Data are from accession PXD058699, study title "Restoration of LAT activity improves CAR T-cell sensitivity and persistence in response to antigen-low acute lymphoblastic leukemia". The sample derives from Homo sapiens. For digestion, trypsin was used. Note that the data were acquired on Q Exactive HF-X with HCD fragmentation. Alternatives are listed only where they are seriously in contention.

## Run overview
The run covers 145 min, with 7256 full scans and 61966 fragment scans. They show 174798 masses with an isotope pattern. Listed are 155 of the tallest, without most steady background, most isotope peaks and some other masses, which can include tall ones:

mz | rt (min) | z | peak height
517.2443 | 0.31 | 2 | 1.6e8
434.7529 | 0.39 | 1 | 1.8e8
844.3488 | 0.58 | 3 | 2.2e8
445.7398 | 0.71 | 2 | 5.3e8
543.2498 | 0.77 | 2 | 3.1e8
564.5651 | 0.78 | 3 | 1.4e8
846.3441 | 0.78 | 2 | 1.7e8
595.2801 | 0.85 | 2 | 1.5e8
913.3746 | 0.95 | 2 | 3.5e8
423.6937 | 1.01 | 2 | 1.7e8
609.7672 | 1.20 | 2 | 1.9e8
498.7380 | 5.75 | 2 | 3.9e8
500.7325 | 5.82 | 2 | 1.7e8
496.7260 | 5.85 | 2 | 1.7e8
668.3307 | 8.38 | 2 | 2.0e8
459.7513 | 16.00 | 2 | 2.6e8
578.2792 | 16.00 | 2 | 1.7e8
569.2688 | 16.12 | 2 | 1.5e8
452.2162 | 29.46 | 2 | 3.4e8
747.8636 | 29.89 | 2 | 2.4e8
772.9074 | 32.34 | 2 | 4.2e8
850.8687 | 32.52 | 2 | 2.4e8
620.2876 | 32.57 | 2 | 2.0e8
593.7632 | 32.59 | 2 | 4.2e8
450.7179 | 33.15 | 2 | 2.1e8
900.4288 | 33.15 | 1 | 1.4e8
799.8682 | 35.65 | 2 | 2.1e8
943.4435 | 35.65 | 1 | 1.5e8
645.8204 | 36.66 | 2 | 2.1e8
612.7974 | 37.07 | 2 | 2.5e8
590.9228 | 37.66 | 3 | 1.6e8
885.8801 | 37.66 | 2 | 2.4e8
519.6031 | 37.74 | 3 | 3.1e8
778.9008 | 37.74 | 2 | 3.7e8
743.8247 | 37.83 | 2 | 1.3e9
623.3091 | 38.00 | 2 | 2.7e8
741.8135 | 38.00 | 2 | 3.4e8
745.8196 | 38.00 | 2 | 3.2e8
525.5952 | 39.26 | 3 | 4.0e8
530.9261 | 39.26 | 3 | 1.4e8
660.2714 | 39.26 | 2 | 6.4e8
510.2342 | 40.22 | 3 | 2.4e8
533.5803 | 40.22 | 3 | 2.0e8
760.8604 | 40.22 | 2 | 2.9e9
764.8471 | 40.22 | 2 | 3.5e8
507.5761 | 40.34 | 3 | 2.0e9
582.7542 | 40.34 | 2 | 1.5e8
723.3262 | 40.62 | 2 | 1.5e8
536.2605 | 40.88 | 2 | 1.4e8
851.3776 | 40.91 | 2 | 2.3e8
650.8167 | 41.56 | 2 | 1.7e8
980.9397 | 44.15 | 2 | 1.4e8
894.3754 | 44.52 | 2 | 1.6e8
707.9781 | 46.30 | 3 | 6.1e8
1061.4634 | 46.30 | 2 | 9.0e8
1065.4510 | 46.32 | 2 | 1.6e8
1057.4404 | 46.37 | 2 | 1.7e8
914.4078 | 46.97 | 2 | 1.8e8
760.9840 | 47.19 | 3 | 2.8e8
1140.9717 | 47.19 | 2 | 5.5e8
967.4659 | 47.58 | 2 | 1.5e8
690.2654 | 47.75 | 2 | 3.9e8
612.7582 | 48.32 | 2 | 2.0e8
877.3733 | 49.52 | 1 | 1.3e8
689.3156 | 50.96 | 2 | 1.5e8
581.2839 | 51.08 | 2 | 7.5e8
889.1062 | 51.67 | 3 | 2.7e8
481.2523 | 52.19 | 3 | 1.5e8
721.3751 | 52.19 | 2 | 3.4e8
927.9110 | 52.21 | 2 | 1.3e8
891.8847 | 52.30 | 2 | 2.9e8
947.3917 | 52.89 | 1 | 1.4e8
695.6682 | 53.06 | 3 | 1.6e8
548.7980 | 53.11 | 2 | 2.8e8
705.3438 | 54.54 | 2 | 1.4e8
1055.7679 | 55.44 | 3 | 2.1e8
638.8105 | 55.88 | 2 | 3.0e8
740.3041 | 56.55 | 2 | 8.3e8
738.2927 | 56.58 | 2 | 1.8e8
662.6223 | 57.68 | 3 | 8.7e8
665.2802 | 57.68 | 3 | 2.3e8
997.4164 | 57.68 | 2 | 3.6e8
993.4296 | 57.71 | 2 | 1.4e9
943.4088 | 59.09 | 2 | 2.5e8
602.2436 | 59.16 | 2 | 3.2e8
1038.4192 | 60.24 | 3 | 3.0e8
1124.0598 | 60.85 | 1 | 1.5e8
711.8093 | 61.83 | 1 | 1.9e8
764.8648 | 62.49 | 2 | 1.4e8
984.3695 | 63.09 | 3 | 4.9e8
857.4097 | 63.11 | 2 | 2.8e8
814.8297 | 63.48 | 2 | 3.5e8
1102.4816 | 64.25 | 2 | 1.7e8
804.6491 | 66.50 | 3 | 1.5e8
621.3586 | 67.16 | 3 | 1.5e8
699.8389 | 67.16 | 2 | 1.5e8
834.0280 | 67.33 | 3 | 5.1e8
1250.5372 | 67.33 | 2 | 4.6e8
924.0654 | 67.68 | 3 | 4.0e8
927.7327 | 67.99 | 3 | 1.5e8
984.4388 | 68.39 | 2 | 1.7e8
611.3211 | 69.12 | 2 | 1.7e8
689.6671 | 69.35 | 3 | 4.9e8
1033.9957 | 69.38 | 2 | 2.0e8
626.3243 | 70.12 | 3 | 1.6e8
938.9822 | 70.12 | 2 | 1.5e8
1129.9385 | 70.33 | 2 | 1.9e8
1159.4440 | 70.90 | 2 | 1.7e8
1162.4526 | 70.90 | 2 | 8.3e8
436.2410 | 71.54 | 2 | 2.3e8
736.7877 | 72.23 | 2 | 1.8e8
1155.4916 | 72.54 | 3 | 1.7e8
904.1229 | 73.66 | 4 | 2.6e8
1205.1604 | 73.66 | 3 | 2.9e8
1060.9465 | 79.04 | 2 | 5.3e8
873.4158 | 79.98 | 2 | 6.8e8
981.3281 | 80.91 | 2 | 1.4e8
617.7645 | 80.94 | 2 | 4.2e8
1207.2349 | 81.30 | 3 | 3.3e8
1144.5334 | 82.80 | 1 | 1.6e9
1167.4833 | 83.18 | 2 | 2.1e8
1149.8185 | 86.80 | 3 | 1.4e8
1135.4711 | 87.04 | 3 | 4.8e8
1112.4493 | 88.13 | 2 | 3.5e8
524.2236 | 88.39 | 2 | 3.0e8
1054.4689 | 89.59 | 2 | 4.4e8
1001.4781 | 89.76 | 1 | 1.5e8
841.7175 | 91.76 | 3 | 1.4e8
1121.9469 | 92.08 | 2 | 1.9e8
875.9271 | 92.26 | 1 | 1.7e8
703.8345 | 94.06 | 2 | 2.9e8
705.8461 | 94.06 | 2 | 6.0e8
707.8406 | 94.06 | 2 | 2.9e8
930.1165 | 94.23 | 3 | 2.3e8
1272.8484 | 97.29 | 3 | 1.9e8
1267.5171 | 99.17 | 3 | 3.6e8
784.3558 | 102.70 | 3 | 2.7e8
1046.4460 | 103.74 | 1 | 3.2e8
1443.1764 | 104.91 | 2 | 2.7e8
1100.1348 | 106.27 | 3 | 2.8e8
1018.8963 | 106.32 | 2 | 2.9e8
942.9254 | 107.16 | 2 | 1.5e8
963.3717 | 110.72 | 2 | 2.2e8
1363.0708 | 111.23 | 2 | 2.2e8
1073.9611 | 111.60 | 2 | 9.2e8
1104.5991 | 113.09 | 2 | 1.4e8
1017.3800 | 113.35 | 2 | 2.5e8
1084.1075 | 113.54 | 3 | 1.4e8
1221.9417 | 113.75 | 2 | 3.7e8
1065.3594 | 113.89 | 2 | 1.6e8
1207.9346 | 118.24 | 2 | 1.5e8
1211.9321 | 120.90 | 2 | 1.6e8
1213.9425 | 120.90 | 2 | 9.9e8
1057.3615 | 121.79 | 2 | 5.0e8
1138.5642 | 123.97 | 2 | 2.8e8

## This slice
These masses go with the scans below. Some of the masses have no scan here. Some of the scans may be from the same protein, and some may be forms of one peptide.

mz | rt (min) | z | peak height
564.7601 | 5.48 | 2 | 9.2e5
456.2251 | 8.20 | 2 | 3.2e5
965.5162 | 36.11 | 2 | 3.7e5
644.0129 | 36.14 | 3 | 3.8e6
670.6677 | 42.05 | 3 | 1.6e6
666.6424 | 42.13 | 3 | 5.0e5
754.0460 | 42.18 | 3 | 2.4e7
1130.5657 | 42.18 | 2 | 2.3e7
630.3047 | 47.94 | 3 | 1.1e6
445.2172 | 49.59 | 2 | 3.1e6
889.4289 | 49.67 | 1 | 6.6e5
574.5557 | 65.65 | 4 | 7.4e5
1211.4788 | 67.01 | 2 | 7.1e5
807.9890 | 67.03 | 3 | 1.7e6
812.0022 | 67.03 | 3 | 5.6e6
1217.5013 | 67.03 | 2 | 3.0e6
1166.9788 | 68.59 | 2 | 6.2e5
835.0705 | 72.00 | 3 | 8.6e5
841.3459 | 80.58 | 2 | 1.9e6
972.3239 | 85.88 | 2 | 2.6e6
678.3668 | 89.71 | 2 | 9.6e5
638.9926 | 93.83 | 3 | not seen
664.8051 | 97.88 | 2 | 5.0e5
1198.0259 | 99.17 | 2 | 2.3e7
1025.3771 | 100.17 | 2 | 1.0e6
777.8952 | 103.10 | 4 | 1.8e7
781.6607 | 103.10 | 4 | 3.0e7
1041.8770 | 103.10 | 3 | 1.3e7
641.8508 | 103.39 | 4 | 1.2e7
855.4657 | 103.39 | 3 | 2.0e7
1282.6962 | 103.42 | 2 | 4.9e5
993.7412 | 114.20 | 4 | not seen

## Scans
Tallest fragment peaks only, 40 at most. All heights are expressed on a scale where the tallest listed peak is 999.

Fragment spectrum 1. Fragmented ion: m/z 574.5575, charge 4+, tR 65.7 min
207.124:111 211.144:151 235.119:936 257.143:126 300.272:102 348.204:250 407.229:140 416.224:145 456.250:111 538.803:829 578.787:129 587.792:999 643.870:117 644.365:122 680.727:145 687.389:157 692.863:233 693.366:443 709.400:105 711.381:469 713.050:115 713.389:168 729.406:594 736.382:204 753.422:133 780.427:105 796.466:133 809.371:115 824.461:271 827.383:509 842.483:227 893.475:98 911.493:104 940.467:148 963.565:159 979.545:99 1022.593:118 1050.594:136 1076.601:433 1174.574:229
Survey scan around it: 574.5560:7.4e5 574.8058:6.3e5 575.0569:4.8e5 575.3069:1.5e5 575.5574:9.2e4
Interpretation: ASTRPPTLSPIPHIPRS(+79.97)PYK
Confidence: 99%
From: Retinoblastoma-associated protein (RB1, P06400)
Peak identities:
y3 407.229
y6 827.383
y7 940.467
y9 1174.574
y9^2 587.792
y11^2 692.863
y12^2 736.382
y18^3 713.050
b4 416.224
b5^2 257.143
b7 711.381
b8 824.461
b9 911.493
b9^2 456.250
y6-98 729.406
y6-18 809.371
y7-98 842.483
y8-98 979.545
y9-98 1076.601
y9-98^2 538.803
y9-18^2 578.787
y11-98^2 643.870
y12-98^2 687.389
b7-18 693.366
b9-18 893.475
a8 796.466
int PH-28 207.124
int PI 211.144
int PH 235.119
int IPH 348.204
y18^3 isotope 713.389

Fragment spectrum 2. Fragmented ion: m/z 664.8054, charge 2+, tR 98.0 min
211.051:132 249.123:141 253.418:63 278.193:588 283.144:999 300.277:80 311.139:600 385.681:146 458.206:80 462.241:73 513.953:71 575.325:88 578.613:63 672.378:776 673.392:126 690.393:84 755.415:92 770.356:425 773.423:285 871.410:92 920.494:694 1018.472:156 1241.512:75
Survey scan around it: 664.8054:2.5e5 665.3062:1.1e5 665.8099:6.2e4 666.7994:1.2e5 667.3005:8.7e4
Interpretation: YFFTGS(+79.97)RDKK
Confidence: 90%
From: Elongator complex protein 2 (ELP2, Q6IA86)
Peak identities:
y6 770.356
y6^2 385.681
y7 871.410
y8 1018.472
b2 311.139
b3 458.206
y6-98 672.378
y7-98 773.423
y8-98 920.494
a2 283.144
int FT 249.123

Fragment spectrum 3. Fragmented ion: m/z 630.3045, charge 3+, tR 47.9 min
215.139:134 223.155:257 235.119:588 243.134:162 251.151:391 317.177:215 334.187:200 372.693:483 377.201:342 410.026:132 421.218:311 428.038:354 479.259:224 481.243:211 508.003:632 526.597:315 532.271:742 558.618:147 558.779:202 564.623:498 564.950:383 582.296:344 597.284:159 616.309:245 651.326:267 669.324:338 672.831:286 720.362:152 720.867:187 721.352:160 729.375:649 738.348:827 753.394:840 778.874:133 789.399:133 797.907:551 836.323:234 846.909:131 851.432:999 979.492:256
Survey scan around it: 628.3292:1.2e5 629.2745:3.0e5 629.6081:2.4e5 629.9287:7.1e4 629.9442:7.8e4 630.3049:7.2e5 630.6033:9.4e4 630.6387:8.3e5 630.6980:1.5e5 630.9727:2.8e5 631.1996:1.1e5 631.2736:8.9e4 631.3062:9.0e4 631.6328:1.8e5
Interpretation: VPHLIDHQIS(+79.97)SGENTR(+6.02)
Confidence: 90%
Other contenders: VPHLIDHQISS(+79.97)GENTR(+6.02) (10%)
The fragments leave the site open.
From: SR-related and CTD-associated factor 8 (SCAF8, Q9UPN6)
Peak identities for the leading candidate:
y5 582.296
y6 669.324
y7 836.323
y15^3 597.284
b3 334.187
y6-18 651.326
y7-98 738.348
y8-98 851.432
y9-98 979.492
y10-98^2 558.779
y12-98^2 672.831
y13-98^2 729.375
y14-98^2 797.907
int HLID 479.259

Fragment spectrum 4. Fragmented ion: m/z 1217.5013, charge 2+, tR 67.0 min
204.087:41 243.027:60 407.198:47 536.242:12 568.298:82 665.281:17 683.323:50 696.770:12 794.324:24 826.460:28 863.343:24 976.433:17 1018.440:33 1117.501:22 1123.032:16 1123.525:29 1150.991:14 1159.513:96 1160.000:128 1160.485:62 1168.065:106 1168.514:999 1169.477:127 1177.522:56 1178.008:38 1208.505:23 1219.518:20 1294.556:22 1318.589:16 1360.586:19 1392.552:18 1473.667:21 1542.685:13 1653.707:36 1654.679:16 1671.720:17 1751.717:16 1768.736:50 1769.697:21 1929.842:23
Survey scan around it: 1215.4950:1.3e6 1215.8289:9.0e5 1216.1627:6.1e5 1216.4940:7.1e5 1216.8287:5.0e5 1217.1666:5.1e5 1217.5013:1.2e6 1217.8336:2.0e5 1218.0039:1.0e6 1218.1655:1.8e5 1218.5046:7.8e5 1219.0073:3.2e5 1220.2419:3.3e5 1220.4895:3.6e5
Interpretation: R(+6.02)EDEEES(+79.97)LNEVGYDDIGGC(+57.02)R(+6.02)
Confidence: 99%
From: Transitional endoplasmic reticulum ATPase (VCP, P55072)
Peak identities:
y5 568.298
y6 683.323
y9 1018.440
y10 1117.501
y12 1360.586
y13 1473.667
y15 1769.697
b3 407.198
b4 536.242
b5 665.281
b6 794.324
y14-98 1542.685
y15-98 1671.720
y15-18 1751.717
y17-98 1929.842
b7-98 863.343
b8-98 976.433
b10-98 1219.518
b11-98 1318.589
b14-98 1653.707
b15-98 1768.736
parent-98^2 1168.514
parent-18^2 1208.505

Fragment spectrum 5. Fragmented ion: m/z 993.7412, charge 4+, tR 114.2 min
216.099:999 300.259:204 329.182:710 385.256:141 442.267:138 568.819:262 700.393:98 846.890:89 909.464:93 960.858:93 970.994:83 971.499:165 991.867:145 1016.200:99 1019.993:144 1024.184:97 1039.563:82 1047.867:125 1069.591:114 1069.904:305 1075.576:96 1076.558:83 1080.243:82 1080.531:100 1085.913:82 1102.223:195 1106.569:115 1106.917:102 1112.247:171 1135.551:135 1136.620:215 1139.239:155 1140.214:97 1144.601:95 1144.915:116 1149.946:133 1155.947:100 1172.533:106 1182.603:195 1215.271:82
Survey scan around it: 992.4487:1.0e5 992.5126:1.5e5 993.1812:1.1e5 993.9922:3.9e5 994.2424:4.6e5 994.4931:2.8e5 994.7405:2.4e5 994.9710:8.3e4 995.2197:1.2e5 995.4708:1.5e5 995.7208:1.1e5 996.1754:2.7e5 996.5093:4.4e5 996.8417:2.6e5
Interpretation: TNILQYASTRPPTLS(+79.97)PIPHIPRS(+79.97)PYKFPSS(+79.97)PLR
Confidence: 20%
Other contenders: TNILQYAS(+79.97)TRPPTLSPIPHIPRS(+79.97)PYKFPSS(+79.97)PLR (5%); TNILQYASTRPPTLS(+79.97)PIPHIPRSPYKFPS(+79.97)S(+79.97)PLR (5%); another sequence or form (70%)
The fragments leave the site open.
From: Retinoblastoma-associated protein (RB1, P06400), if the peptide is right
Peak identities for the leading candidate:
y3 385.256
y16^2 1019.993
y27^3 1080.531
y30^3 1215.271
b2 216.099
b3 329.182
b4 442.267
y16-98^2 970.994
y16-98^2 isotope 971.499

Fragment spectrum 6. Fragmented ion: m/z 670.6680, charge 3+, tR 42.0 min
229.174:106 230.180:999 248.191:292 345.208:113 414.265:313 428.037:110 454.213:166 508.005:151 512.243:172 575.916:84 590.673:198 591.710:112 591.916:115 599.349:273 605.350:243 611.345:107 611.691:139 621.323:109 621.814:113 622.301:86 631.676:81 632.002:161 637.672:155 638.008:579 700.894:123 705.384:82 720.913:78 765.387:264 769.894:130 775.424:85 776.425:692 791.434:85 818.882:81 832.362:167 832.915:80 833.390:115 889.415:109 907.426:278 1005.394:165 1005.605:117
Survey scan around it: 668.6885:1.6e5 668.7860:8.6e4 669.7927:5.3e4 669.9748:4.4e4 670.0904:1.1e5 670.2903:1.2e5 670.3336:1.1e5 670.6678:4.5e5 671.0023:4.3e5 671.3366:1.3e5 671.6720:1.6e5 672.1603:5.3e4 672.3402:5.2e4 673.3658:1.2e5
Interpretation: SGPK(+4.03)PFSAPK(+4.03)PQTS(+79.97)PS(+79.97)PK(+4.03)
Confidence: 80%
Other contenders: SGPK(+4.03)PFSAPK(+4.03)PQT(+79.97)SPS(+79.97)PK(+4.03) (10%)
The fragments leave the site open.
From: Adenylyl cyclase-associated protein 1 (CAP1, Q01518)
Peak identities for the leading candidate:
y2 248.191
y4 512.243
y8 1005.394
y14^2 818.882
b7 705.384
b8 776.425
b10 1005.605
y2-18 230.180
y4-98 414.265
y8-98 907.426
y8-98^2 454.213
y14-98^2 769.894
b14-98^2 700.894
b16-98^2 832.915
parent-98^3 638.008

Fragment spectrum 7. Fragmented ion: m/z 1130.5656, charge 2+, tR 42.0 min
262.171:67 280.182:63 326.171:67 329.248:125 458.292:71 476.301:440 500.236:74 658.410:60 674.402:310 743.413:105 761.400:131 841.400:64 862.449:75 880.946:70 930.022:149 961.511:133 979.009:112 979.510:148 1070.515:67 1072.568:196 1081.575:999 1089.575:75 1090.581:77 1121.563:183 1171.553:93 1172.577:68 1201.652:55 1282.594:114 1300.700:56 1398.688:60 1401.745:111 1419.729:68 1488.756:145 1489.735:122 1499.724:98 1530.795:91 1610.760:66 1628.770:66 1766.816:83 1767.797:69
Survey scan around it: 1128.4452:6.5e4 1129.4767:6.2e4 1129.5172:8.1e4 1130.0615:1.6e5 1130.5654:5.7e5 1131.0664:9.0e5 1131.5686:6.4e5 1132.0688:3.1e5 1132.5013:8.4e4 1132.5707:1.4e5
Interpretation: SSEPVK(+4.03)ETVQTTQS(+79.97)PTPVEK(+4.03)
Confidence: 95%
From: SR-related and CTD-associated factor 8 (SCAF8, Q9UPN6)
Peak identities:
y2 280.182
y4 476.301
y6 674.402
y7 841.400
y9 1070.515
y10 1171.553
y12 1398.688
y13 1499.724
y14 1628.770
y15^2 880.946
y17^2 979.009
b5 500.236
b7 761.400
b8 862.449
b9 961.511
b10 1089.575
b13 1419.729
y2-18 262.171
y4-18 458.292
y7-98 743.413
y11-98 1201.652
y11-17 1282.594
y12-98 1300.700
y13-98 1401.745
y14-98 1530.795
y14-18 1610.760
y17-98^2 930.022
b14-98 1488.756
b16-18 1766.816
b16-17 1767.797
parent-98^2 1081.575
parent-18^2 1121.563
int EPV 326.171
int PVK(+4.03) 329.248
int PVK(+4.03)ETV 658.410
y17^2 isotope 979.510
b10 isotope 1090.581

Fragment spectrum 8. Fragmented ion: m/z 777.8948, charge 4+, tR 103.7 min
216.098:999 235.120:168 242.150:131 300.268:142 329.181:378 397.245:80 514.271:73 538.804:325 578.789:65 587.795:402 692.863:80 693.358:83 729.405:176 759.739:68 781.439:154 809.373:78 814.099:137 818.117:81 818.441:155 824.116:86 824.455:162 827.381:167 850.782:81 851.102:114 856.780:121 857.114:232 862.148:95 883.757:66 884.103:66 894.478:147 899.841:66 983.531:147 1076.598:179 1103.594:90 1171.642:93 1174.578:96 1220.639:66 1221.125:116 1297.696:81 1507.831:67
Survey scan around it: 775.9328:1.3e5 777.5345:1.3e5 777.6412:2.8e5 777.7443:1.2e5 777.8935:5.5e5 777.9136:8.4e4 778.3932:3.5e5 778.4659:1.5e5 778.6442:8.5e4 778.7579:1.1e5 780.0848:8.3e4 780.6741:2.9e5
Interpretation: TNILQYASTRPPTLS(+79.97)PIPHIPRS(+79.97)PYK via the M+1 peak
Confidence: 55%
Other contenders: TNILQYAS(+79.97)TRPPTLSPIPHIPRS(+79.97)PYK via the M+1 peak (15%); TNILQYAST(+79.97)RPPTLSPIPHIPRS(+79.97)PYK via the M+1 peak (5%); TNILQYASTRPPT(+79.97)LSPIPHIPRS(+79.97)PYK via the M+1 peak (5%); another sequence or form (20%)
The fragments leave the site open.
From: Retinoblastoma-associated protein (RB1, P06400)
Peak identities for the leading candidate:
y6 827.381
y9 1174.578
y9^2 587.795
y11^2 692.863
b2 216.098
b3 329.181
y6-98 729.405
y6-18 809.373
y9-98 1076.598
y9-98^2 538.804
y9-18^2 578.789
y19-98^2 1103.594
y21-98^2 1220.639
int PH 235.120
int LQ 242.150

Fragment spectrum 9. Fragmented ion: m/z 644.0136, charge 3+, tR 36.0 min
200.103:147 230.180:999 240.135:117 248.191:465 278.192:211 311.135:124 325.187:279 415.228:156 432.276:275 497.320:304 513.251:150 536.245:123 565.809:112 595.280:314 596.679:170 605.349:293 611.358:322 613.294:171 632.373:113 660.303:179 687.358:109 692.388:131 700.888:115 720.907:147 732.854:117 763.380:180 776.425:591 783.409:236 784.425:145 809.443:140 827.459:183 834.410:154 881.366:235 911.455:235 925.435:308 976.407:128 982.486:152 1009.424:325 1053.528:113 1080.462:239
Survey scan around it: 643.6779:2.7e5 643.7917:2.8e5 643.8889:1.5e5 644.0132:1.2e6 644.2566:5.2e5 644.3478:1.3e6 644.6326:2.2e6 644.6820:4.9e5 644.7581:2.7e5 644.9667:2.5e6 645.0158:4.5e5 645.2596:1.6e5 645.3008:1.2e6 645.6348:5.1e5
Interpretation: SGPK(+4.03)PFSAPK(+4.03)PQTS(+79.97)PSPK(+4.03)
Confidence: 50%
Other contenders: SGPK(+4.03)PFSAPK(+4.03)PQT(+79.97)SPSPK(+4.03) (5%); another sequence or form (45%)
The fragments leave the site open.
From: Adenylyl cyclase-associated protein 1 (CAP1, Q01518), if the peptide is right
Peak identities for the leading candidate:
y2 248.191
y4 432.276
y8 925.435
b8 776.425
y2-18 230.180
y8-98 827.459
b14-98^2 700.888
parent-98^3 611.358
int PK(+4.03)PFSA 632.373

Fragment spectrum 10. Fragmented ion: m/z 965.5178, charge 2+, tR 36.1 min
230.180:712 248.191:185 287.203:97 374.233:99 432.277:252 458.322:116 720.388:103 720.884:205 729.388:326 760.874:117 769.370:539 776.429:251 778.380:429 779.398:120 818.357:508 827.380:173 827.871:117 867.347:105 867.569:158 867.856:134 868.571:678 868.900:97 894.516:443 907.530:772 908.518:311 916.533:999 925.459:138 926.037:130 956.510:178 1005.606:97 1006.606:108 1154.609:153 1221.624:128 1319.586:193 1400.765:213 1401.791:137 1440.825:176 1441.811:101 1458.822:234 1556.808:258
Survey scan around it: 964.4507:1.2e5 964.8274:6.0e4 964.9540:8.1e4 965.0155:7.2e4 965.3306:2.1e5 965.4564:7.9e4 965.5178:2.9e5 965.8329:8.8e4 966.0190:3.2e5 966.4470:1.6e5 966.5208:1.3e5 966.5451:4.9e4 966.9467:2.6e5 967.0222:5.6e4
Interpretation: SGPK(+4.03)PFSAPK(+4.03)PQTS(+79.97)PSPK(+4.03)
Confidence: 60%
Other contenders: SGPK(+4.03)PFSAPK(+4.03)PQT(+79.97)SPSPK(+4.03) (10%); another sequence or form (30%)
The fragments leave the site open.
From: Adenylyl cyclase-associated protein 1 (CAP1, Q01518), if the peptide is right
Peak identities for the leading candidate:
y2 248.191
y4 432.277
y10 1154.609
y14 1556.808
b4 374.233
b8 776.429
b10 1005.606
y2-18 230.180
y14-98 1458.822
b14-98 1400.765
parent-98^2 916.533
parent-18^2 956.510
int GPK(+4.03) 287.203
b10 isotope 1006.606

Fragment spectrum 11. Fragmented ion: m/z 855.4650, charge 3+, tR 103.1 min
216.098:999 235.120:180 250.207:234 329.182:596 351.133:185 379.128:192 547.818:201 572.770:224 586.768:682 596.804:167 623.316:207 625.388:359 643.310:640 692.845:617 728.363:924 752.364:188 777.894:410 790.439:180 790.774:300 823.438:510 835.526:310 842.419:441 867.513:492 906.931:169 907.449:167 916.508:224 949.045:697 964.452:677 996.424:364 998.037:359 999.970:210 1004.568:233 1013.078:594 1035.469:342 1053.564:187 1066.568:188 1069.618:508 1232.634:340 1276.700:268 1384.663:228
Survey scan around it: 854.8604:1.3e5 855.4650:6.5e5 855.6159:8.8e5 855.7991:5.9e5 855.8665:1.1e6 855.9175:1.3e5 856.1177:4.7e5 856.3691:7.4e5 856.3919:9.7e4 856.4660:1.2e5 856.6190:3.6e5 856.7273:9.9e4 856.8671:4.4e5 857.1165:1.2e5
Interpretation: TNILQYASTR(+6.02)PPTLS(+79.97)PIPHIPR(+6.02)
Confidence: 75%
Other contenders: TNILQYASTR(+6.02)PPT(+79.97)LSPIPHIPR(+6.02) (5%); another sequence or form (20%)
The fragments leave the site open.
From: Retinoblastoma-associated protein (RB1, P06400), if the peptide is right
Peak identities for the leading candidate:
y5 625.388
y7 835.526
y16^2 916.508
y17^2 998.037
b2 216.098
b3 329.182
y16-98^2 867.513
y17-98^2 949.045
y18-98^2 1013.078
y19-98^2 1069.618

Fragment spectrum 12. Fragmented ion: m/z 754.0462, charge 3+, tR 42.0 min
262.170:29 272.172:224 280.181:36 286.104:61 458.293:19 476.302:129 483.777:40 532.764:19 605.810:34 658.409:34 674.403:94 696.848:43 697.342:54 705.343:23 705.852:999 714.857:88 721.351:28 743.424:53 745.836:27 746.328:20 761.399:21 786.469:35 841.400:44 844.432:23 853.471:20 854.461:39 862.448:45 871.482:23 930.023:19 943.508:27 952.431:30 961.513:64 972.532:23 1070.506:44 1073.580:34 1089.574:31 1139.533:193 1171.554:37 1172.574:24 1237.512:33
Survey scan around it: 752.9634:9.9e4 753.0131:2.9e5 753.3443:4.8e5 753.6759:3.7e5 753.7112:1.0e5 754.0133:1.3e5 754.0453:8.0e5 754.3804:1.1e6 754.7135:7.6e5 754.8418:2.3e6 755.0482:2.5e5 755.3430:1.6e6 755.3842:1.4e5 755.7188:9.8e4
The same neutral mass as scan 7, in a different charge state and at about the same time. Shared peaks include that scan's b9, b10, y2, y4, y6, y7, y9 and y10.
Interpretation: SSEPVK(+4.03)ETVQTTQS(+79.97)PTPVEK(+4.03)
Confidence: 98%
From: SR-related and CTD-associated factor 8 (SCAF8, Q9UPN6)
Peak identities:
y2 280.181
y4 476.302
y6 674.403
y7 841.400
y9 1070.506
y10 1171.554
b7 761.399
b8 862.448
b9 961.513
b10 1089.574
y2-18 262.170
y4-18 458.293
y7-98 743.424
y8-98 871.482
y8-17 952.431
y9-98 972.532
y10-98 1073.580
y17-98^2 930.023
b3-18 286.104
b8-18 844.432
b9-18 943.508
int PVK(+4.03)ETV 658.409

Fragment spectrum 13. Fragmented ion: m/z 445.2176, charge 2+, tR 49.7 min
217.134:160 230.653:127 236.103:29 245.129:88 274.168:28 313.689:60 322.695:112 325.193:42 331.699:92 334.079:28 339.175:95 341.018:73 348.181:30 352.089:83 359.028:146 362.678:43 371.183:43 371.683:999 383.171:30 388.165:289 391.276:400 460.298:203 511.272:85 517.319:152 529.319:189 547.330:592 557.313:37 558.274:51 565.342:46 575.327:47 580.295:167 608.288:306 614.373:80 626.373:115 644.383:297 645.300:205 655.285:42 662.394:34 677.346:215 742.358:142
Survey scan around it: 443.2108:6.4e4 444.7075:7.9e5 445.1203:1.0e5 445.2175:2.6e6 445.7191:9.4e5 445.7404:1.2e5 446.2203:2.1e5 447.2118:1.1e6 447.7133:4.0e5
Interpretation: FPSS(+79.97)PLR(+6.02)
Confidence: 99%
From: Retinoblastoma-associated protein (RB1, P06400)
Peak identities:
y3 391.276
y4 558.274
y5 645.300
y6 742.358
y6^2 371.683
b2 245.129
y4-98 460.298
y4-98^2 230.653
y5-98 547.330
y5-98^2 274.168
y6-98 644.383
y6-98^2 322.695
y6-18^2 362.678
a2 217.134
int PSS(+79.97)-18 334.079
int PSS(+79.97) 352.089

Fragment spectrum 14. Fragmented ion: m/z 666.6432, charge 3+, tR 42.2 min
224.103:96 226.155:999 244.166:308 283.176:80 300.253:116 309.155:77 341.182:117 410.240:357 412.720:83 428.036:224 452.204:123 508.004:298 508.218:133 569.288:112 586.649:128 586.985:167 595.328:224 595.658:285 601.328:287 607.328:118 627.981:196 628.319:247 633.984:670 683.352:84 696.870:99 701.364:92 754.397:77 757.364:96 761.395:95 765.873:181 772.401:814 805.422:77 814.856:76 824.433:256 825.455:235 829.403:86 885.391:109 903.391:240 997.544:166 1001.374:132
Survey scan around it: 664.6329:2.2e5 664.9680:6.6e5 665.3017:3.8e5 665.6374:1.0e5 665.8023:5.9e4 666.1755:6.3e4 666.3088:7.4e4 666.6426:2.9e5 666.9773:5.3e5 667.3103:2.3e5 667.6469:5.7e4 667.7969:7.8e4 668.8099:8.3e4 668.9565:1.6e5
Interpretation: SGPKPFSAPKPQTS(+79.97)PS(+79.97)PK
Confidence: 85%
Other contenders: SGPKPFSAPKPQT(+79.97)SPS(+79.97)PK (5%)
The fragments leave the site open.
From: Adenylyl cyclase-associated protein 1 (CAP1, Q01518)
Peak identities for the leading candidate:
y2 244.166
y4 508.218
y8 1001.374
y14^2 814.856
b7 701.364
b8 772.401
b10 997.544
y2-18 226.155
y4-98 410.240
y8-98 903.391
y8-98^2 452.204
y14-98^2 765.873
b3-18 224.103
b7-18 683.352
b8-18 754.397
b14-98^2 696.870
parent-98^3 633.984
int GPK 283.176

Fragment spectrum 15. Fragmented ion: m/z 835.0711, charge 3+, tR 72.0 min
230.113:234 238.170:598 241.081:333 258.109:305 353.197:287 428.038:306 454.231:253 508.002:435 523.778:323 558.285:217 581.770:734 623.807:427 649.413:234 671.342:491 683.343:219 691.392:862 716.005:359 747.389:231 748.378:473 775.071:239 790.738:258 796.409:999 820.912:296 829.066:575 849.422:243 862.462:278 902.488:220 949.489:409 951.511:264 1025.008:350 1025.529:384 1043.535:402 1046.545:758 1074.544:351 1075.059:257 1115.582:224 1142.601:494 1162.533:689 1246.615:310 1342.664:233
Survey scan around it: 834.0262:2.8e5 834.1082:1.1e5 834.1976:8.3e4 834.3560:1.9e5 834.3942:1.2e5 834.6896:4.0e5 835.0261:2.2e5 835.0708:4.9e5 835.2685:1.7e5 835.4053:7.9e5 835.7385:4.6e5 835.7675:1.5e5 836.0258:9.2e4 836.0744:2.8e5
Interpretation: QEVM(+15.99)VR(+6.02)PPTVMS(+79.97)PSGNPQLDSK(+4.03)
Confidence: 99%
From: B-cell CLL/lymphoma 9 protein (BCL9, O00512)
Peak identities:
y2 238.170
y3 353.197
y6 691.392
y9 949.489
y10 1046.545
y10^2 523.778
b2 258.109
b7 862.462
y11-98^2 558.285
y12-98 1246.615
y12-98^2 623.807
y16-98^2 820.912
y18-98^2 951.511
b2-17 241.081
b6-18 747.389
b6-17 748.378
b9-17 1043.535
b10-17 1142.601
a2 230.113
parent-18^3 829.066
int PQLD 454.231

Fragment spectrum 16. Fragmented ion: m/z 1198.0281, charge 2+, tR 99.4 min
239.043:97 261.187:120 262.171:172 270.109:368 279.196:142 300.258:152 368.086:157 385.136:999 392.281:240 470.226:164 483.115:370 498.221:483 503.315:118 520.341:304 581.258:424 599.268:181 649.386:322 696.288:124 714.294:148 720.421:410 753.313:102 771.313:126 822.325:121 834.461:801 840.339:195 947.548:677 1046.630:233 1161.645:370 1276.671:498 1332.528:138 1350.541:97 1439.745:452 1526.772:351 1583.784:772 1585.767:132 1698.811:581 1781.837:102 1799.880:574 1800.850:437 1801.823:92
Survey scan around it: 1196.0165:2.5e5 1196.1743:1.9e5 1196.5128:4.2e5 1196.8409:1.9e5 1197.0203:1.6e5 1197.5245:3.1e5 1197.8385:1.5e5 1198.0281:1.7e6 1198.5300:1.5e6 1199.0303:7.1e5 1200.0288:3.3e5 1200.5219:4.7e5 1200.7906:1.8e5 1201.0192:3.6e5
Interpretation: S(+79.97)AEDLTDGSYDDVLNAEQLQK(+4.03)
Confidence: 99%
From: Isoform 2 of Armadillo repeat-containing protein 10 (ARMC10, Q8N2F6-2) (or a close relative)
Peak identities:
y2 279.196
y3 392.281
y4 520.341
y5 649.386
y6 720.421
y7 834.461
y8 947.548
y9 1046.630
y10 1161.645
y11 1276.671
y12 1439.745
y13 1526.772
y14 1583.784
y15 1698.811
y16 1799.880
b2 239.043
b3 368.086
b4 483.115
y2-18 261.187
y2-17 262.171
y4-17 503.315
y16-18 1781.837
b3-98 270.109
b4-98 385.136
b5-98 498.221
b6-98 599.268
b7-98 714.294
b8-98 771.313
b13-98 1350.541

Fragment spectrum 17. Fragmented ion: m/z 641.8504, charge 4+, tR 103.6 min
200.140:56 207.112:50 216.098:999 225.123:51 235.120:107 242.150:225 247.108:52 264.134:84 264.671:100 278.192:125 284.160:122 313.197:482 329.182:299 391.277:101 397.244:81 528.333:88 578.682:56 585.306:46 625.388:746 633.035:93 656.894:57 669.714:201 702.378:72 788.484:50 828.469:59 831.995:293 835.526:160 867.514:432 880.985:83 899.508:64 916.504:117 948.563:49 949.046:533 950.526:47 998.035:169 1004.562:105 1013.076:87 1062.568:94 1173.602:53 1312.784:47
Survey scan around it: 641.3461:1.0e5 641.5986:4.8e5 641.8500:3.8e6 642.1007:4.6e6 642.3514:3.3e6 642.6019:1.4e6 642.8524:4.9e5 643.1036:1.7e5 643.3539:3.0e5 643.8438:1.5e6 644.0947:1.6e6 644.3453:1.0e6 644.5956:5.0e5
Interpretation: TNILQYASTR(+6.02)PPTLS(+79.97)PIPHIPR(+6.02)
Confidence: 85%
Other contenders: TNILQYASTR(+6.02)PPT(+79.97)LSPIPHIPR(+6.02) (10%)
The fragments leave the site open.
From: Retinoblastoma-associated protein (RB1, P06400)
Peak identities for the leading candidate:
y2 278.192
y3 391.277
y4 528.333
y4^2 264.671
y5 625.388
y5^2 313.197
y7 835.526
y15^2 880.985
y16^2 916.504
y17^2 998.035
b2 216.098
b3 329.182
y12-98 1312.784
y12-98^2 656.894
y14-98^2 788.484
y14-18^2 828.469
y15-98^2 831.995
y16-98^2 867.514
y17-98^2 949.046
y18-98^2 1013.076
int PH 235.120
int LQ 242.150

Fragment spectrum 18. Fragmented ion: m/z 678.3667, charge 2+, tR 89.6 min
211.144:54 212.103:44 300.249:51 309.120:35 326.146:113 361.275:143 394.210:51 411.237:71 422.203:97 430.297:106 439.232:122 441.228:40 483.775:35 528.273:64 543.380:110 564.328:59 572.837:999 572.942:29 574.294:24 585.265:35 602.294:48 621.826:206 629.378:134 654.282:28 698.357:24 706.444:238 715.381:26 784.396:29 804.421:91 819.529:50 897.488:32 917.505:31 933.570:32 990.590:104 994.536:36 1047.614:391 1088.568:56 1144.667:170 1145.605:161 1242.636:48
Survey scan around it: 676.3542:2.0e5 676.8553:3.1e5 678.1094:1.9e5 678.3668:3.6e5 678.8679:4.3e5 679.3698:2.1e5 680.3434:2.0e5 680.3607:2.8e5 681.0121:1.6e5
Interpretation: IPGGNIYIS(+79.97)PLK(+4.03)
Confidence: 99%
From: Retinoblastoma-associated protein (RB1, P06400)
Peak identities:
y3 361.275
y4 528.273
y6 804.421
y7 917.505
y9 1088.568
y11 1242.636
y11^2 621.826
b2 211.144
b5 439.232
b7 715.381
y4-98 430.297
y5-98 543.380
y6-98 706.444
y7-98 819.529
y8-98 933.570
y9-98 990.590
y10-98 1047.614
y11-98 1144.667
y11-98^2 572.837
b5-17 422.203
b7-17 698.357
b9-98 897.488
b10-98 994.536
a5 411.237
parent-98^2 629.378
int PGG 212.103
int PGGN 326.146
int PGGNIY 602.294

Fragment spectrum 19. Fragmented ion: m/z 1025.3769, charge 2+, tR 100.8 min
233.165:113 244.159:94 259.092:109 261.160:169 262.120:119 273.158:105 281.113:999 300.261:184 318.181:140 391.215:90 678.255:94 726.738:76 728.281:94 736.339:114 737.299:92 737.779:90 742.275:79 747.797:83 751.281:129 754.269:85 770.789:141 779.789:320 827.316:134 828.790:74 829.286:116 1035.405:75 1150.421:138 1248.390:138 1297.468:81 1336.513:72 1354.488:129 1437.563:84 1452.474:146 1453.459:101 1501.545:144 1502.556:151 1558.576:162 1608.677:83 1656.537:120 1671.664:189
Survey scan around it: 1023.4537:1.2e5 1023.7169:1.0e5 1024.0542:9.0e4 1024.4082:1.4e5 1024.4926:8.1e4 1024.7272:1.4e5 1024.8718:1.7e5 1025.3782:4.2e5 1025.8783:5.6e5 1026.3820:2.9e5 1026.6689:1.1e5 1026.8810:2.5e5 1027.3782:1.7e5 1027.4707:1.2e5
Interpretation: unknown

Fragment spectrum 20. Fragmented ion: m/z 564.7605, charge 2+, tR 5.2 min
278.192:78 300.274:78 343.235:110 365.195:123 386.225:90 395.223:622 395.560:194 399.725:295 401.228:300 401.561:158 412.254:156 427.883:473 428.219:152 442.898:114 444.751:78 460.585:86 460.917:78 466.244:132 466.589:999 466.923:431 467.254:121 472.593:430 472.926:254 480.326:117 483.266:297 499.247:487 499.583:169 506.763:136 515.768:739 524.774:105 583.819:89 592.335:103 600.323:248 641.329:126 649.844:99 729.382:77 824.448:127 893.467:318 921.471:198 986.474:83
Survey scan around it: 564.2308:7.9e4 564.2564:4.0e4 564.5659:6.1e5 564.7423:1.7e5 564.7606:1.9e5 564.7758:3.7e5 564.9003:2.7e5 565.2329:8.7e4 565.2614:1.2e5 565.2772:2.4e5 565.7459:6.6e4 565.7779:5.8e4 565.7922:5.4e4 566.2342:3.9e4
Interpretation: HS(+79.97)QTDLVSR(+6.02)
Confidence: 65%
Other contenders: another sequence or form (35%)
From: Tumor protein p53-inducible protein 11 (TP53I11, O14683), if the peptide is right
Peak identities:
y4 480.326
y7 824.448
y8-98 893.467
parent-98^2 515.768

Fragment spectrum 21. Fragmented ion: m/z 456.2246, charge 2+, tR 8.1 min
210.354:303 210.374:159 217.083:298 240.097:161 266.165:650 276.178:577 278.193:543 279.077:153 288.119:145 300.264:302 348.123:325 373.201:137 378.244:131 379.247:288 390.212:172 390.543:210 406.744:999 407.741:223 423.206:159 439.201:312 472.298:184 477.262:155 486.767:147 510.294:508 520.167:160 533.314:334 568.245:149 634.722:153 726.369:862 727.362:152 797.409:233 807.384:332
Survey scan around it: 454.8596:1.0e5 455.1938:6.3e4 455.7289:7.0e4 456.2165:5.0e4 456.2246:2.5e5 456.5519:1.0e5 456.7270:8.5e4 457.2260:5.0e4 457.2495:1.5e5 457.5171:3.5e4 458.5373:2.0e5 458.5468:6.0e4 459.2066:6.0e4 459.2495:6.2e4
Interpretation: NASEMIDK(+4.03)
Confidence: 99%
From: ATP synthase F(1) complex subunit gamma, mitochondrial (ATP5F1C, P36542)
Peak identities:
y2 266.165
y3 379.247
y4 510.294
y6 726.369
y7 797.409
int ASE 288.119
int SEM 348.123

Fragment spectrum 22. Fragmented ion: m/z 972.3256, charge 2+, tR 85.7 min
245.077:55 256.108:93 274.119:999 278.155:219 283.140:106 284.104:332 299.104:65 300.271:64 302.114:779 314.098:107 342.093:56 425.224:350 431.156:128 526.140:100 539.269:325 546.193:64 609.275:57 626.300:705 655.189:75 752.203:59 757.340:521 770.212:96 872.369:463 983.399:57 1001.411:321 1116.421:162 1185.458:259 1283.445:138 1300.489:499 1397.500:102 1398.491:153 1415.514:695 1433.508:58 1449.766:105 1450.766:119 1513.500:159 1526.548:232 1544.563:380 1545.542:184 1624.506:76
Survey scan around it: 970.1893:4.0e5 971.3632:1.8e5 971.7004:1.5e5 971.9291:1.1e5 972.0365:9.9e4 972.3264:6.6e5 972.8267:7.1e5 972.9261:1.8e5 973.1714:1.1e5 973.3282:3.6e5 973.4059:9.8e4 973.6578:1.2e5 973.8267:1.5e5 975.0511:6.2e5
Interpretation: unknown

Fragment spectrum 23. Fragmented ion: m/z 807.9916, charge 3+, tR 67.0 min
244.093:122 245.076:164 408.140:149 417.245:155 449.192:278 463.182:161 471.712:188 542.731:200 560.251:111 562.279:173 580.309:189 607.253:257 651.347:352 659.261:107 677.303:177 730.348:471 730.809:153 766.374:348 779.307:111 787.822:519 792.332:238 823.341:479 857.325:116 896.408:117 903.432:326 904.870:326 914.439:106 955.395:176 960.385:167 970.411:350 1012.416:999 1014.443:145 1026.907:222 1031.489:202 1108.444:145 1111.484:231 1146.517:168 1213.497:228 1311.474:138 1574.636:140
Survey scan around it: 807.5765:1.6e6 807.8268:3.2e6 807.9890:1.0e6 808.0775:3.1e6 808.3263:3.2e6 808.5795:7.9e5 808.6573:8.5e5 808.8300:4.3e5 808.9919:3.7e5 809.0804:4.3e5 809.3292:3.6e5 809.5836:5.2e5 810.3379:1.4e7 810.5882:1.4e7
Interpretation: REDEEES(+79.97)LNEVGYDDIGGC(+57.02)R
Confidence: 99%
From: Transitional endoplasmic reticulum ATPase (VCP, P55072)
Peak identities:
y4 449.192
y5 562.279
y6 677.303
y7 792.332
y8 955.395
y9 1012.416
y10 1111.484
b5 659.261
b10 1311.474
b7-98 857.325
b8-98 970.411
b9-98^2 542.731
b10-98 1213.497
b10-98^2 607.253

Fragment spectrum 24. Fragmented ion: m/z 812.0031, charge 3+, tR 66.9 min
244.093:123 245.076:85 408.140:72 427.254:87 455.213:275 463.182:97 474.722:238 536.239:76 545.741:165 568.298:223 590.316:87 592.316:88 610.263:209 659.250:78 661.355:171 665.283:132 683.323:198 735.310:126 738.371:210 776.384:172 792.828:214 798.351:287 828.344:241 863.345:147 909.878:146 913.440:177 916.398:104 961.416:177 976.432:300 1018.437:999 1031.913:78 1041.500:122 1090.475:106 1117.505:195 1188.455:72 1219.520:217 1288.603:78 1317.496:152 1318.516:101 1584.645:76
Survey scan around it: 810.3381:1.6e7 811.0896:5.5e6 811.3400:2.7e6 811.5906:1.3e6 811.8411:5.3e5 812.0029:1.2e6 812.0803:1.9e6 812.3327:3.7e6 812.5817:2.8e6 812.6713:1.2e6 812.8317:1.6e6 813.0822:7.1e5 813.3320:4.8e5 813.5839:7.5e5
The same neutral mass as scan 4, in a different charge state and at about the same time. Shared peaks include scan 4's b4, b5, y5, y6, y9 and y10.
Interpretation: R(+6.02)EDEEES(+79.97)LNEVGYDDIGGC(+57.02)R(+6.02)
Confidence: 99%
From: Transitional endoplasmic reticulum ATPase (VCP, P55072)
Peak identities:
y4 455.213
y5 568.298
y6 683.323
y7 798.351
y8 961.416
y9 1018.437
y10 1117.505
b4 536.239
b5 665.283
b9 1188.455
b10 1317.496
b10^2 659.250
b7-98 863.345
b8-98 976.432
b9-98 1090.475
b9-98^2 545.741
b10-98 1219.520
b10-98^2 610.263
int NE 244.093
int ED 245.076

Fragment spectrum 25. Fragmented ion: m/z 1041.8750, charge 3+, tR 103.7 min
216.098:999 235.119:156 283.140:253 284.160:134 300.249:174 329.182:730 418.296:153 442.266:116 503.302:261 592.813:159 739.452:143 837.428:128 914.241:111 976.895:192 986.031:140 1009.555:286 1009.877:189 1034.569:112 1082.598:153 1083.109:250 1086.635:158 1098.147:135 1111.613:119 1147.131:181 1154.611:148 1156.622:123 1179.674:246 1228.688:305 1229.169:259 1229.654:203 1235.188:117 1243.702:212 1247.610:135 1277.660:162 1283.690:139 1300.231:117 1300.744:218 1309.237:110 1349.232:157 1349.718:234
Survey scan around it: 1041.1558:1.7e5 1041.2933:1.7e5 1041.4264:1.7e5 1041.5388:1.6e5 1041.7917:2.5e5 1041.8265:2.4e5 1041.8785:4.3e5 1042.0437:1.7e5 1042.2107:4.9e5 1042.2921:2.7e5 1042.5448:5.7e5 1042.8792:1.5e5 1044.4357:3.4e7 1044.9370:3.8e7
Relative to scan 17, the neutral mass is about 559.23 Da heavier. Shared peaks include scan 17's b2 and b3. Moved by the same mass, divided by the ion's charge: scan 17's y2 to 837.428 (y6 here), y5^2 to 592.813 (y9^2 here), y17^2 to 1277.660 (y21^2 here).
Interpretation: TNILQYASTR(+6.02)PPTLS(+79.97)PIPHIPR(+6.02)S(+79.97)PYK(+4.03)
Confidence: 55%
Other contenders: TNILQYAS(+79.97)TR(+6.02)PPTLSPIPHIPR(+6.02)S(+79.97)PYK(+4.03) (15%); TNILQYASTR(+6.02)PPT(+79.97)LSPIPHIPR(+6.02)S(+79.97)PYK(+4.03) (10%); TNILQYAST(+79.97)R(+6.02)PPTLSPIPHIPR(+6.02)S(+79.97)PYK(+4.03) (5%)
The fragments leave the site open.
From: Retinoblastoma-associated protein (RB1, P06400)
Peak identities for the leading candidate:
y6 837.428
y9^2 592.813
y21^2 1277.660
b2 216.098
b3 329.182
b4 442.266
y6-98 739.452
y9-98 1086.635
y19-98^2 1111.613
y20-98^2 1147.131
y23-98^2 1349.232
int PH 235.119

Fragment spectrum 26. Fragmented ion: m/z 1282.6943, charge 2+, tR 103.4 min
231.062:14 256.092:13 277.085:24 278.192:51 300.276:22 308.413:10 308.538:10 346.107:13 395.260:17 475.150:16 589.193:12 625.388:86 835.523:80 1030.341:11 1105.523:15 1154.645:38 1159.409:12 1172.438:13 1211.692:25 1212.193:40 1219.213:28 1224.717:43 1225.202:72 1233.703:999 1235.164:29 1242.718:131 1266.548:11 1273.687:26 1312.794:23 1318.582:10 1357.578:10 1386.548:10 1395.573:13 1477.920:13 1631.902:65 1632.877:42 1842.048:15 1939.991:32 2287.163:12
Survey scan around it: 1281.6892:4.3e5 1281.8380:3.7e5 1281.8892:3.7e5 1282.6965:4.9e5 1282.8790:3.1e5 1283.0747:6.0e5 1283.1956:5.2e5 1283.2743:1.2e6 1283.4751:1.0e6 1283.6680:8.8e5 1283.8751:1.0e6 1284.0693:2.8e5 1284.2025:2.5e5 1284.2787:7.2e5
The same neutral mass as scan 17, at another charge and at about the same time. The peaks in common include scan 17's y2, y5 and y7.
Interpretation: TNILQYASTR(+6.02)PPTLS(+79.97)PIPHIPR(+6.02)
Confidence: 55%
Other contenders: another sequence or form (45%)
From: Retinoblastoma-associated protein (RB1, P06400), if the peptide is right
Peak identities:
y2 278.192
y5 625.388
y7 835.523
b10 1154.645
b17 1939.991
b20 2287.163
y12-98 1312.794
b15-98 1631.902
b17-98 1842.048
parent-98^2 1233.703
parent-18^2 1273.687

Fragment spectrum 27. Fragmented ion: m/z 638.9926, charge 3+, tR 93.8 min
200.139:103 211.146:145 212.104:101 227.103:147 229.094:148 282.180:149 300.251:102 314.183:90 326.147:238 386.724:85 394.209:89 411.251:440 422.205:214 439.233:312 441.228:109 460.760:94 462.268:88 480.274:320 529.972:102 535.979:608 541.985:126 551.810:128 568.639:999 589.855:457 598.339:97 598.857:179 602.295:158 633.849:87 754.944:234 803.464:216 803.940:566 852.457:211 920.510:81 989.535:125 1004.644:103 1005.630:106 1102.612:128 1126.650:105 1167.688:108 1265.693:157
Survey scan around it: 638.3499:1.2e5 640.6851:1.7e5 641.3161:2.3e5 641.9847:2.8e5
Compared with scan 18, this peptide measures about 559.24 Da heavier. The peaks in common include scan 18's b2 and b5. Shifted by that mass: that scan's y3 to 920.510 (y7 here).
Interpretation: IPGGNIYIS(+79.97)PLK(+4.03)S(+79.97)PYK(+4.03)
Confidence: 98%
From: Retinoblastoma-associated protein (RB1, P06400)
Peak identities:
y3 411.251
y7 920.510
y7^2 460.760
b2 211.146
b5 439.233
y4-98 480.274
y8-98 989.535
y9-98 1102.612
y9-98^2 551.810
y10-98 1265.693
y14-98^2 803.940
y15-98^2 852.457
b5-17 422.205
int PGG 212.104
int GGN 229.094
int PGGN 326.147
int PGGNIY 602.295

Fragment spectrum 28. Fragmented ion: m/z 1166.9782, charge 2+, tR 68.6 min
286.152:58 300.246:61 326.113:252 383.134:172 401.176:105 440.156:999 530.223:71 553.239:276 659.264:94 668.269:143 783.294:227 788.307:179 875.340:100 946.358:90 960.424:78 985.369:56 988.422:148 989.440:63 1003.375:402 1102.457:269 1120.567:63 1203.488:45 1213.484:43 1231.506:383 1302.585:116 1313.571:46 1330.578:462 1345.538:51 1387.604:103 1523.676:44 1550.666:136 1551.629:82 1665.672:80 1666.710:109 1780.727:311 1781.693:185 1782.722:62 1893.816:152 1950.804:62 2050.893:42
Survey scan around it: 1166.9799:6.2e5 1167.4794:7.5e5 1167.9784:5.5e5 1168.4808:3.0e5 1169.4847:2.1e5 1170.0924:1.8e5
Interpretation: REDEEESLNEVGYDDIGGC(+47.98)R
Confidence: 85%
Other contenders: another sequence or form (15%)
From: Transitional endoplasmic reticulum ATPase (VCP, P55072)
Peak identities:
y2 326.113
y3 383.134
y4 440.156
y5 553.239
y6 668.269
y7 783.294
y8 946.358
y9 1003.375
y12 1345.538
b2 286.152
b3 401.176
b4 530.223
b5 659.264
b6 788.307
b7 875.340
b8 988.422
b9 1102.457
b10 1231.506
b11 1330.578
b12 1387.604
b13 1550.666
b14 1665.672
b15 1780.727
b16 1893.816
b17 1950.804
y9-18 985.369
b10-18 1213.484
a8 960.424
a11 1302.585

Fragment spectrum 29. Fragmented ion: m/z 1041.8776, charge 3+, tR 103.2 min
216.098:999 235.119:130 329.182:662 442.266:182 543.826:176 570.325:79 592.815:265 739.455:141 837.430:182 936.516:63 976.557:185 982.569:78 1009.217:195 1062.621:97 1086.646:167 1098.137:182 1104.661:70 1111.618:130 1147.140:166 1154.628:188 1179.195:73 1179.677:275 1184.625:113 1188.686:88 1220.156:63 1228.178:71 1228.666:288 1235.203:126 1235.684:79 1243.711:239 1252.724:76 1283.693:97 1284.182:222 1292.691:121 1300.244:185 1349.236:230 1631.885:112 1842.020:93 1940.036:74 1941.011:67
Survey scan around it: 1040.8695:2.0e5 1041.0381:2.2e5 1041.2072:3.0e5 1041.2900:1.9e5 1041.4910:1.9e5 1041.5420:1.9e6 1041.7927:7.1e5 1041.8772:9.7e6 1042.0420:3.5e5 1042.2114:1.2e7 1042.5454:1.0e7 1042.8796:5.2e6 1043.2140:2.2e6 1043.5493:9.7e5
Compared with scan 17, the neutral mass is about 559.24 Da heavier. Recurring here: that scan's b2 and b3. Shifted by that mass, divided by the ion's charge: scan 17's y2 to 837.430 (y6 here), y5 to 1184.625 (y9 here), y5^2 to 592.815 (y9^2 here).
Interpretation: TNILQYASTR(+6.02)PPTLS(+79.97)PIPHIPR(+6.02)S(+79.97)PYK(+4.03)
Confidence: 75%
Other contenders: TNILQYASTR(+6.02)PPT(+79.97)LSPIPHIPR(+6.02)S(+79.97)PYK(+4.03) (10%)
The fragments leave the site open.
From: Retinoblastoma-associated protein (RB1, P06400)
Peak identities for the leading candidate:
y6 837.430
y9 1184.625
y9^2 592.815
b2 216.098
b3 329.182
b4 442.266
b5 570.325
b10 1154.628
y6-98 739.455
y9-98 1086.646
y9-98^2 543.826
y16-98^2 936.516
y19-98^2 1111.618
y20-98^2 1147.140
y21-98^2 1228.666
y22-98^2 1292.691
y23-98^2 1349.236
b15-98 1631.885
b17-98 1842.020
parent-98^3 1009.217
int PH 235.119

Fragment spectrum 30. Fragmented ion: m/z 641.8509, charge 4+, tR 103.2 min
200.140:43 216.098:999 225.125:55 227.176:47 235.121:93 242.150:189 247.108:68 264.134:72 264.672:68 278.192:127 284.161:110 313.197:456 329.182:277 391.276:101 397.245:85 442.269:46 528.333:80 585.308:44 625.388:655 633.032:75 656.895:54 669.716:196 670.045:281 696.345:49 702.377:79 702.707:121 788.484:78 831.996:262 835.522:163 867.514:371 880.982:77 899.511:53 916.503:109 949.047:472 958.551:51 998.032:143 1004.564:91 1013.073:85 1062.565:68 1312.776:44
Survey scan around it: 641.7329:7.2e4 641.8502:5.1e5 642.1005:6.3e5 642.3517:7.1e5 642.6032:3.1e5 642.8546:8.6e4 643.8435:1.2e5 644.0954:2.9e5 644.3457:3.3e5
The same precursor as scan 17 and at about the same time. The peaks in common include scan 17's y4, y4^2, y5, y5^2, y7, y15^2, y16^2 and y17^2.
Interpretation: TNILQYASTR(+6.02)PPTLS(+79.97)PIPHIPR(+6.02)
Confidence: 85%
Other contenders: TNILQYASTR(+6.02)PPT(+79.97)LSPIPHIPR(+6.02) (10%)
The fragments leave the site open.
From: Retinoblastoma-associated protein (RB1, P06400)
Peak identities for the leading candidate:
y2 278.192
y3 391.276
y4 528.333
y4^2 264.672
y5 625.388
y5^2 313.197
y7 835.522
y15^2 880.982
y16^2 916.503
y17^2 998.032
b2 216.098
b3 329.182
b4 442.269
y12-98 1312.776
y12-98^2 656.895
y14-98^2 788.484
y15-98^2 831.996
y16-98^2 867.514
y17-98^2 949.047
y18-98^2 1013.073
int IL 227.176
int PH 235.121
int LQ 242.150

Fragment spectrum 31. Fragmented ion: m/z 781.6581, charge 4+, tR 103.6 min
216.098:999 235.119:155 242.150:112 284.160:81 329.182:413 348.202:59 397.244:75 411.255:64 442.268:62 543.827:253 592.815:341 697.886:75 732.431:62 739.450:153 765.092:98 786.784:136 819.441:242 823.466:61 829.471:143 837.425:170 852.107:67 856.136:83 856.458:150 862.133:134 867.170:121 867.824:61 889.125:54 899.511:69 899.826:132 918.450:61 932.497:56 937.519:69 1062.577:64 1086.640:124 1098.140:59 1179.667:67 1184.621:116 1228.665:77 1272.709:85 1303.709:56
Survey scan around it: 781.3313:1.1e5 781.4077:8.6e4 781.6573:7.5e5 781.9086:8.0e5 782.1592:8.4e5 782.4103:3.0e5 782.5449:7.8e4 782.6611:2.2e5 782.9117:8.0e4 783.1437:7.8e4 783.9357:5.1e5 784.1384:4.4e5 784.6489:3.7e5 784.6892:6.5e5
Against scan 30, the neutral mass is about 559.23 Da heavier. Recurring here: that scan's b2, b3 and b4. Shifted by that mass, divided by the ion's charge: scan 30's y2 to 837.425 (y6 here), y5 to 1184.621 (y9 here), y5^2 to 592.815 (y9^2 here).
Interpretation: TNILQYASTR(+6.02)PPTLS(+79.97)PIPHIPR(+6.02)S(+79.97)PYK(+4.03)
Confidence: 55%
Other contenders: TNILQYAS(+79.97)TR(+6.02)PPTLSPIPHIPR(+6.02)S(+79.97)PYK(+4.03) (15%); TNILQYAST(+79.97)R(+6.02)PPTLSPIPHIPR(+6.02)S(+79.97)PYK(+4.03) (5%); TNILQYASTR(+6.02)PPT(+79.97)LSPIPHIPR(+6.02)S(+79.97)PYK(+4.03) (5%); another sequence or form (20%)
The fragments leave the site open.
From: Retinoblastoma-associated protein (RB1, P06400)
Peak identities for the leading candidate:
y3 411.255
y6 837.425
y9 1184.621
y9^2 592.815
y11^2 697.886
y21^3 852.107
y23^3 932.497
b2 216.098
b3 329.182
b4 442.268
y6-98 739.450
y9-98 1086.640
y9-98^2 543.827
y21-98^2 1228.665
int PH 235.119
int LQ 242.150
int IPH 348.202

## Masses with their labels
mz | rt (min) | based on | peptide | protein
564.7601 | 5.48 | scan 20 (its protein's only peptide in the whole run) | HS(+79.97)QTDLVSR(+6.02) (uncertain) | TP53I11, if the peptide is right (rests on one peptide)
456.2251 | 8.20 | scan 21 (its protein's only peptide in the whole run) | NASEMIDK(+4.03) | ATP5F1C (rests on one peptide)
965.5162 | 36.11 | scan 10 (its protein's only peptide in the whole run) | SGPK(+4.03)PFSAPK(+4.03)PQTS(+79.97)PSPK(+4.03) (uncertain) | CAP1, if the peptide is right (rests on one peptide)
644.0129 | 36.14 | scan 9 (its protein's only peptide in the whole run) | SGPK(+4.03)PFSAPK(+4.03)PQTS(+79.97)PSPK(+4.03) (uncertain) | CAP1, if the peptide is right (rests on one peptide)
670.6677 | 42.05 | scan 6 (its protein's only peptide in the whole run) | SGPK(+4.03)PFSAPK(+4.03)PQTS(+79.97)PS(+79.97)PK(+4.03) (site uncertain) | CAP1 (rests on one peptide)
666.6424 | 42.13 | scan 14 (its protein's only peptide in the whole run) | SGPKPFSAPKPQTS(+79.97)PS(+79.97)PK (site uncertain) | CAP1 (rests on one peptide)
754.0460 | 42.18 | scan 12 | SSEPVK(+4.03)ETVQTTQS(+79.97)PTPVEK(+4.03) | SCAF8
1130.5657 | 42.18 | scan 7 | SSEPVK(+4.03)ETVQTTQS(+79.97)PTPVEK(+4.03) | SCAF8
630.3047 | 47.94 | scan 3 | VPHLIDHQIS(+79.97)SGENTR(+6.02) (site uncertain) | SCAF8
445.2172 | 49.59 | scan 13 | FPSS(+79.97)PLR(+6.02) | RB1
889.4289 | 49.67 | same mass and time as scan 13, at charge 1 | FPSS(+79.97)PLR(+6.02) | RB1
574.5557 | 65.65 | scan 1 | ASTRPPTLSPIPHIPRS(+79.97)PYK | RB1
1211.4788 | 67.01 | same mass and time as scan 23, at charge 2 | REDEEES(+79.97)LNEVGYDDIGGC(+57.02)R | VCP
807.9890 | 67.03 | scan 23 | REDEEES(+79.97)LNEVGYDDIGGC(+57.02)R | VCP
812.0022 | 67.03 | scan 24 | R(+6.02)EDEEES(+79.97)LNEVGYDDIGGC(+57.02)R(+6.02) | VCP
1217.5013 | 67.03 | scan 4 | R(+6.02)EDEEES(+79.97)LNEVGYDDIGGC(+57.02)R(+6.02) | VCP
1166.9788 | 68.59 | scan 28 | REDEEESLNEVGYDDIGGC(+47.98)R | VCP
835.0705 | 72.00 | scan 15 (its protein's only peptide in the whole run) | QEVM(+15.99)VR(+6.02)PPTVMS(+79.97)PSGNPQLDSK(+4.03) | BCL9 (rests on one peptide)
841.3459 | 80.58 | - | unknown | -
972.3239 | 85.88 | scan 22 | unknown | -
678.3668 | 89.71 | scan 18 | IPGGNIYIS(+79.97)PLK(+4.03) | RB1
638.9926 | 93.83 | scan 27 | IPGGNIYIS(+79.97)PLK(+4.03)S(+79.97)PYK(+4.03) | RB1
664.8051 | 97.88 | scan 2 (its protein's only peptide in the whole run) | YFFTGS(+79.97)RDKK | ELP2 (rests on one peptide)
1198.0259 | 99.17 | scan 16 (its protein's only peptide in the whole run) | S(+79.97)AEDLTDGSYDDVLNAEQLQK(+4.03) | ARMC10 (or a close relative) (rests on one peptide)
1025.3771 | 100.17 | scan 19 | unknown | -
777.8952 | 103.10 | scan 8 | TNILQYASTRPPTLS(+79.97)PIPHIPRS(+79.97)PYK via the M+1 peak (site uncertain) | RB1
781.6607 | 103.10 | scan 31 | TNILQYASTR(+6.02)PPTLS(+79.97)PIPHIPR(+6.02)S(+79.97)PYK(+4.03) (site uncertain) | RB1
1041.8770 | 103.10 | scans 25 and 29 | TNILQYASTR(+6.02)PPTLS(+79.97)PIPHIPR(+6.02)S(+79.97)PYK(+4.03) (site uncertain) | RB1
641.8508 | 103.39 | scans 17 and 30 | TNILQYASTR(+6.02)PPTLS(+79.97)PIPHIPR(+6.02) (site uncertain) | RB1
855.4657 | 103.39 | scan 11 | TNILQYASTR(+6.02)PPTLS(+79.97)PIPHIPR(+6.02) (uncertain) | RB1, if the peptide is right
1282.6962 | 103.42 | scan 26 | TNILQYASTR(+6.02)PPTLS(+79.97)PIPHIPR(+6.02) (uncertain) | RB1, if the peptide is right
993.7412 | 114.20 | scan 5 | TNILQYASTRPPTLS(+79.97)PIPHIPRS(+79.97)PYKFPSS(+79.97)PLR (only a guess) | RB1, if the peptide is right

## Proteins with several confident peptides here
- Scans 1, 8, 13, 17, 18, 25, 27, 29, 30 and 31: 6 peptides of Retinoblastoma-associated protein (RB1, P06400). These scans cover residues 766-814 of its 928 residues. Scans 5, 11 and 26 may belong here too.
- Scans 3, 7 and 12: 2 peptides of SR-related and CTD-associated factor 8 (SCAF8, Q9UPN6). These scans cover residues 604-623 and 770-785 of its 1271 residues.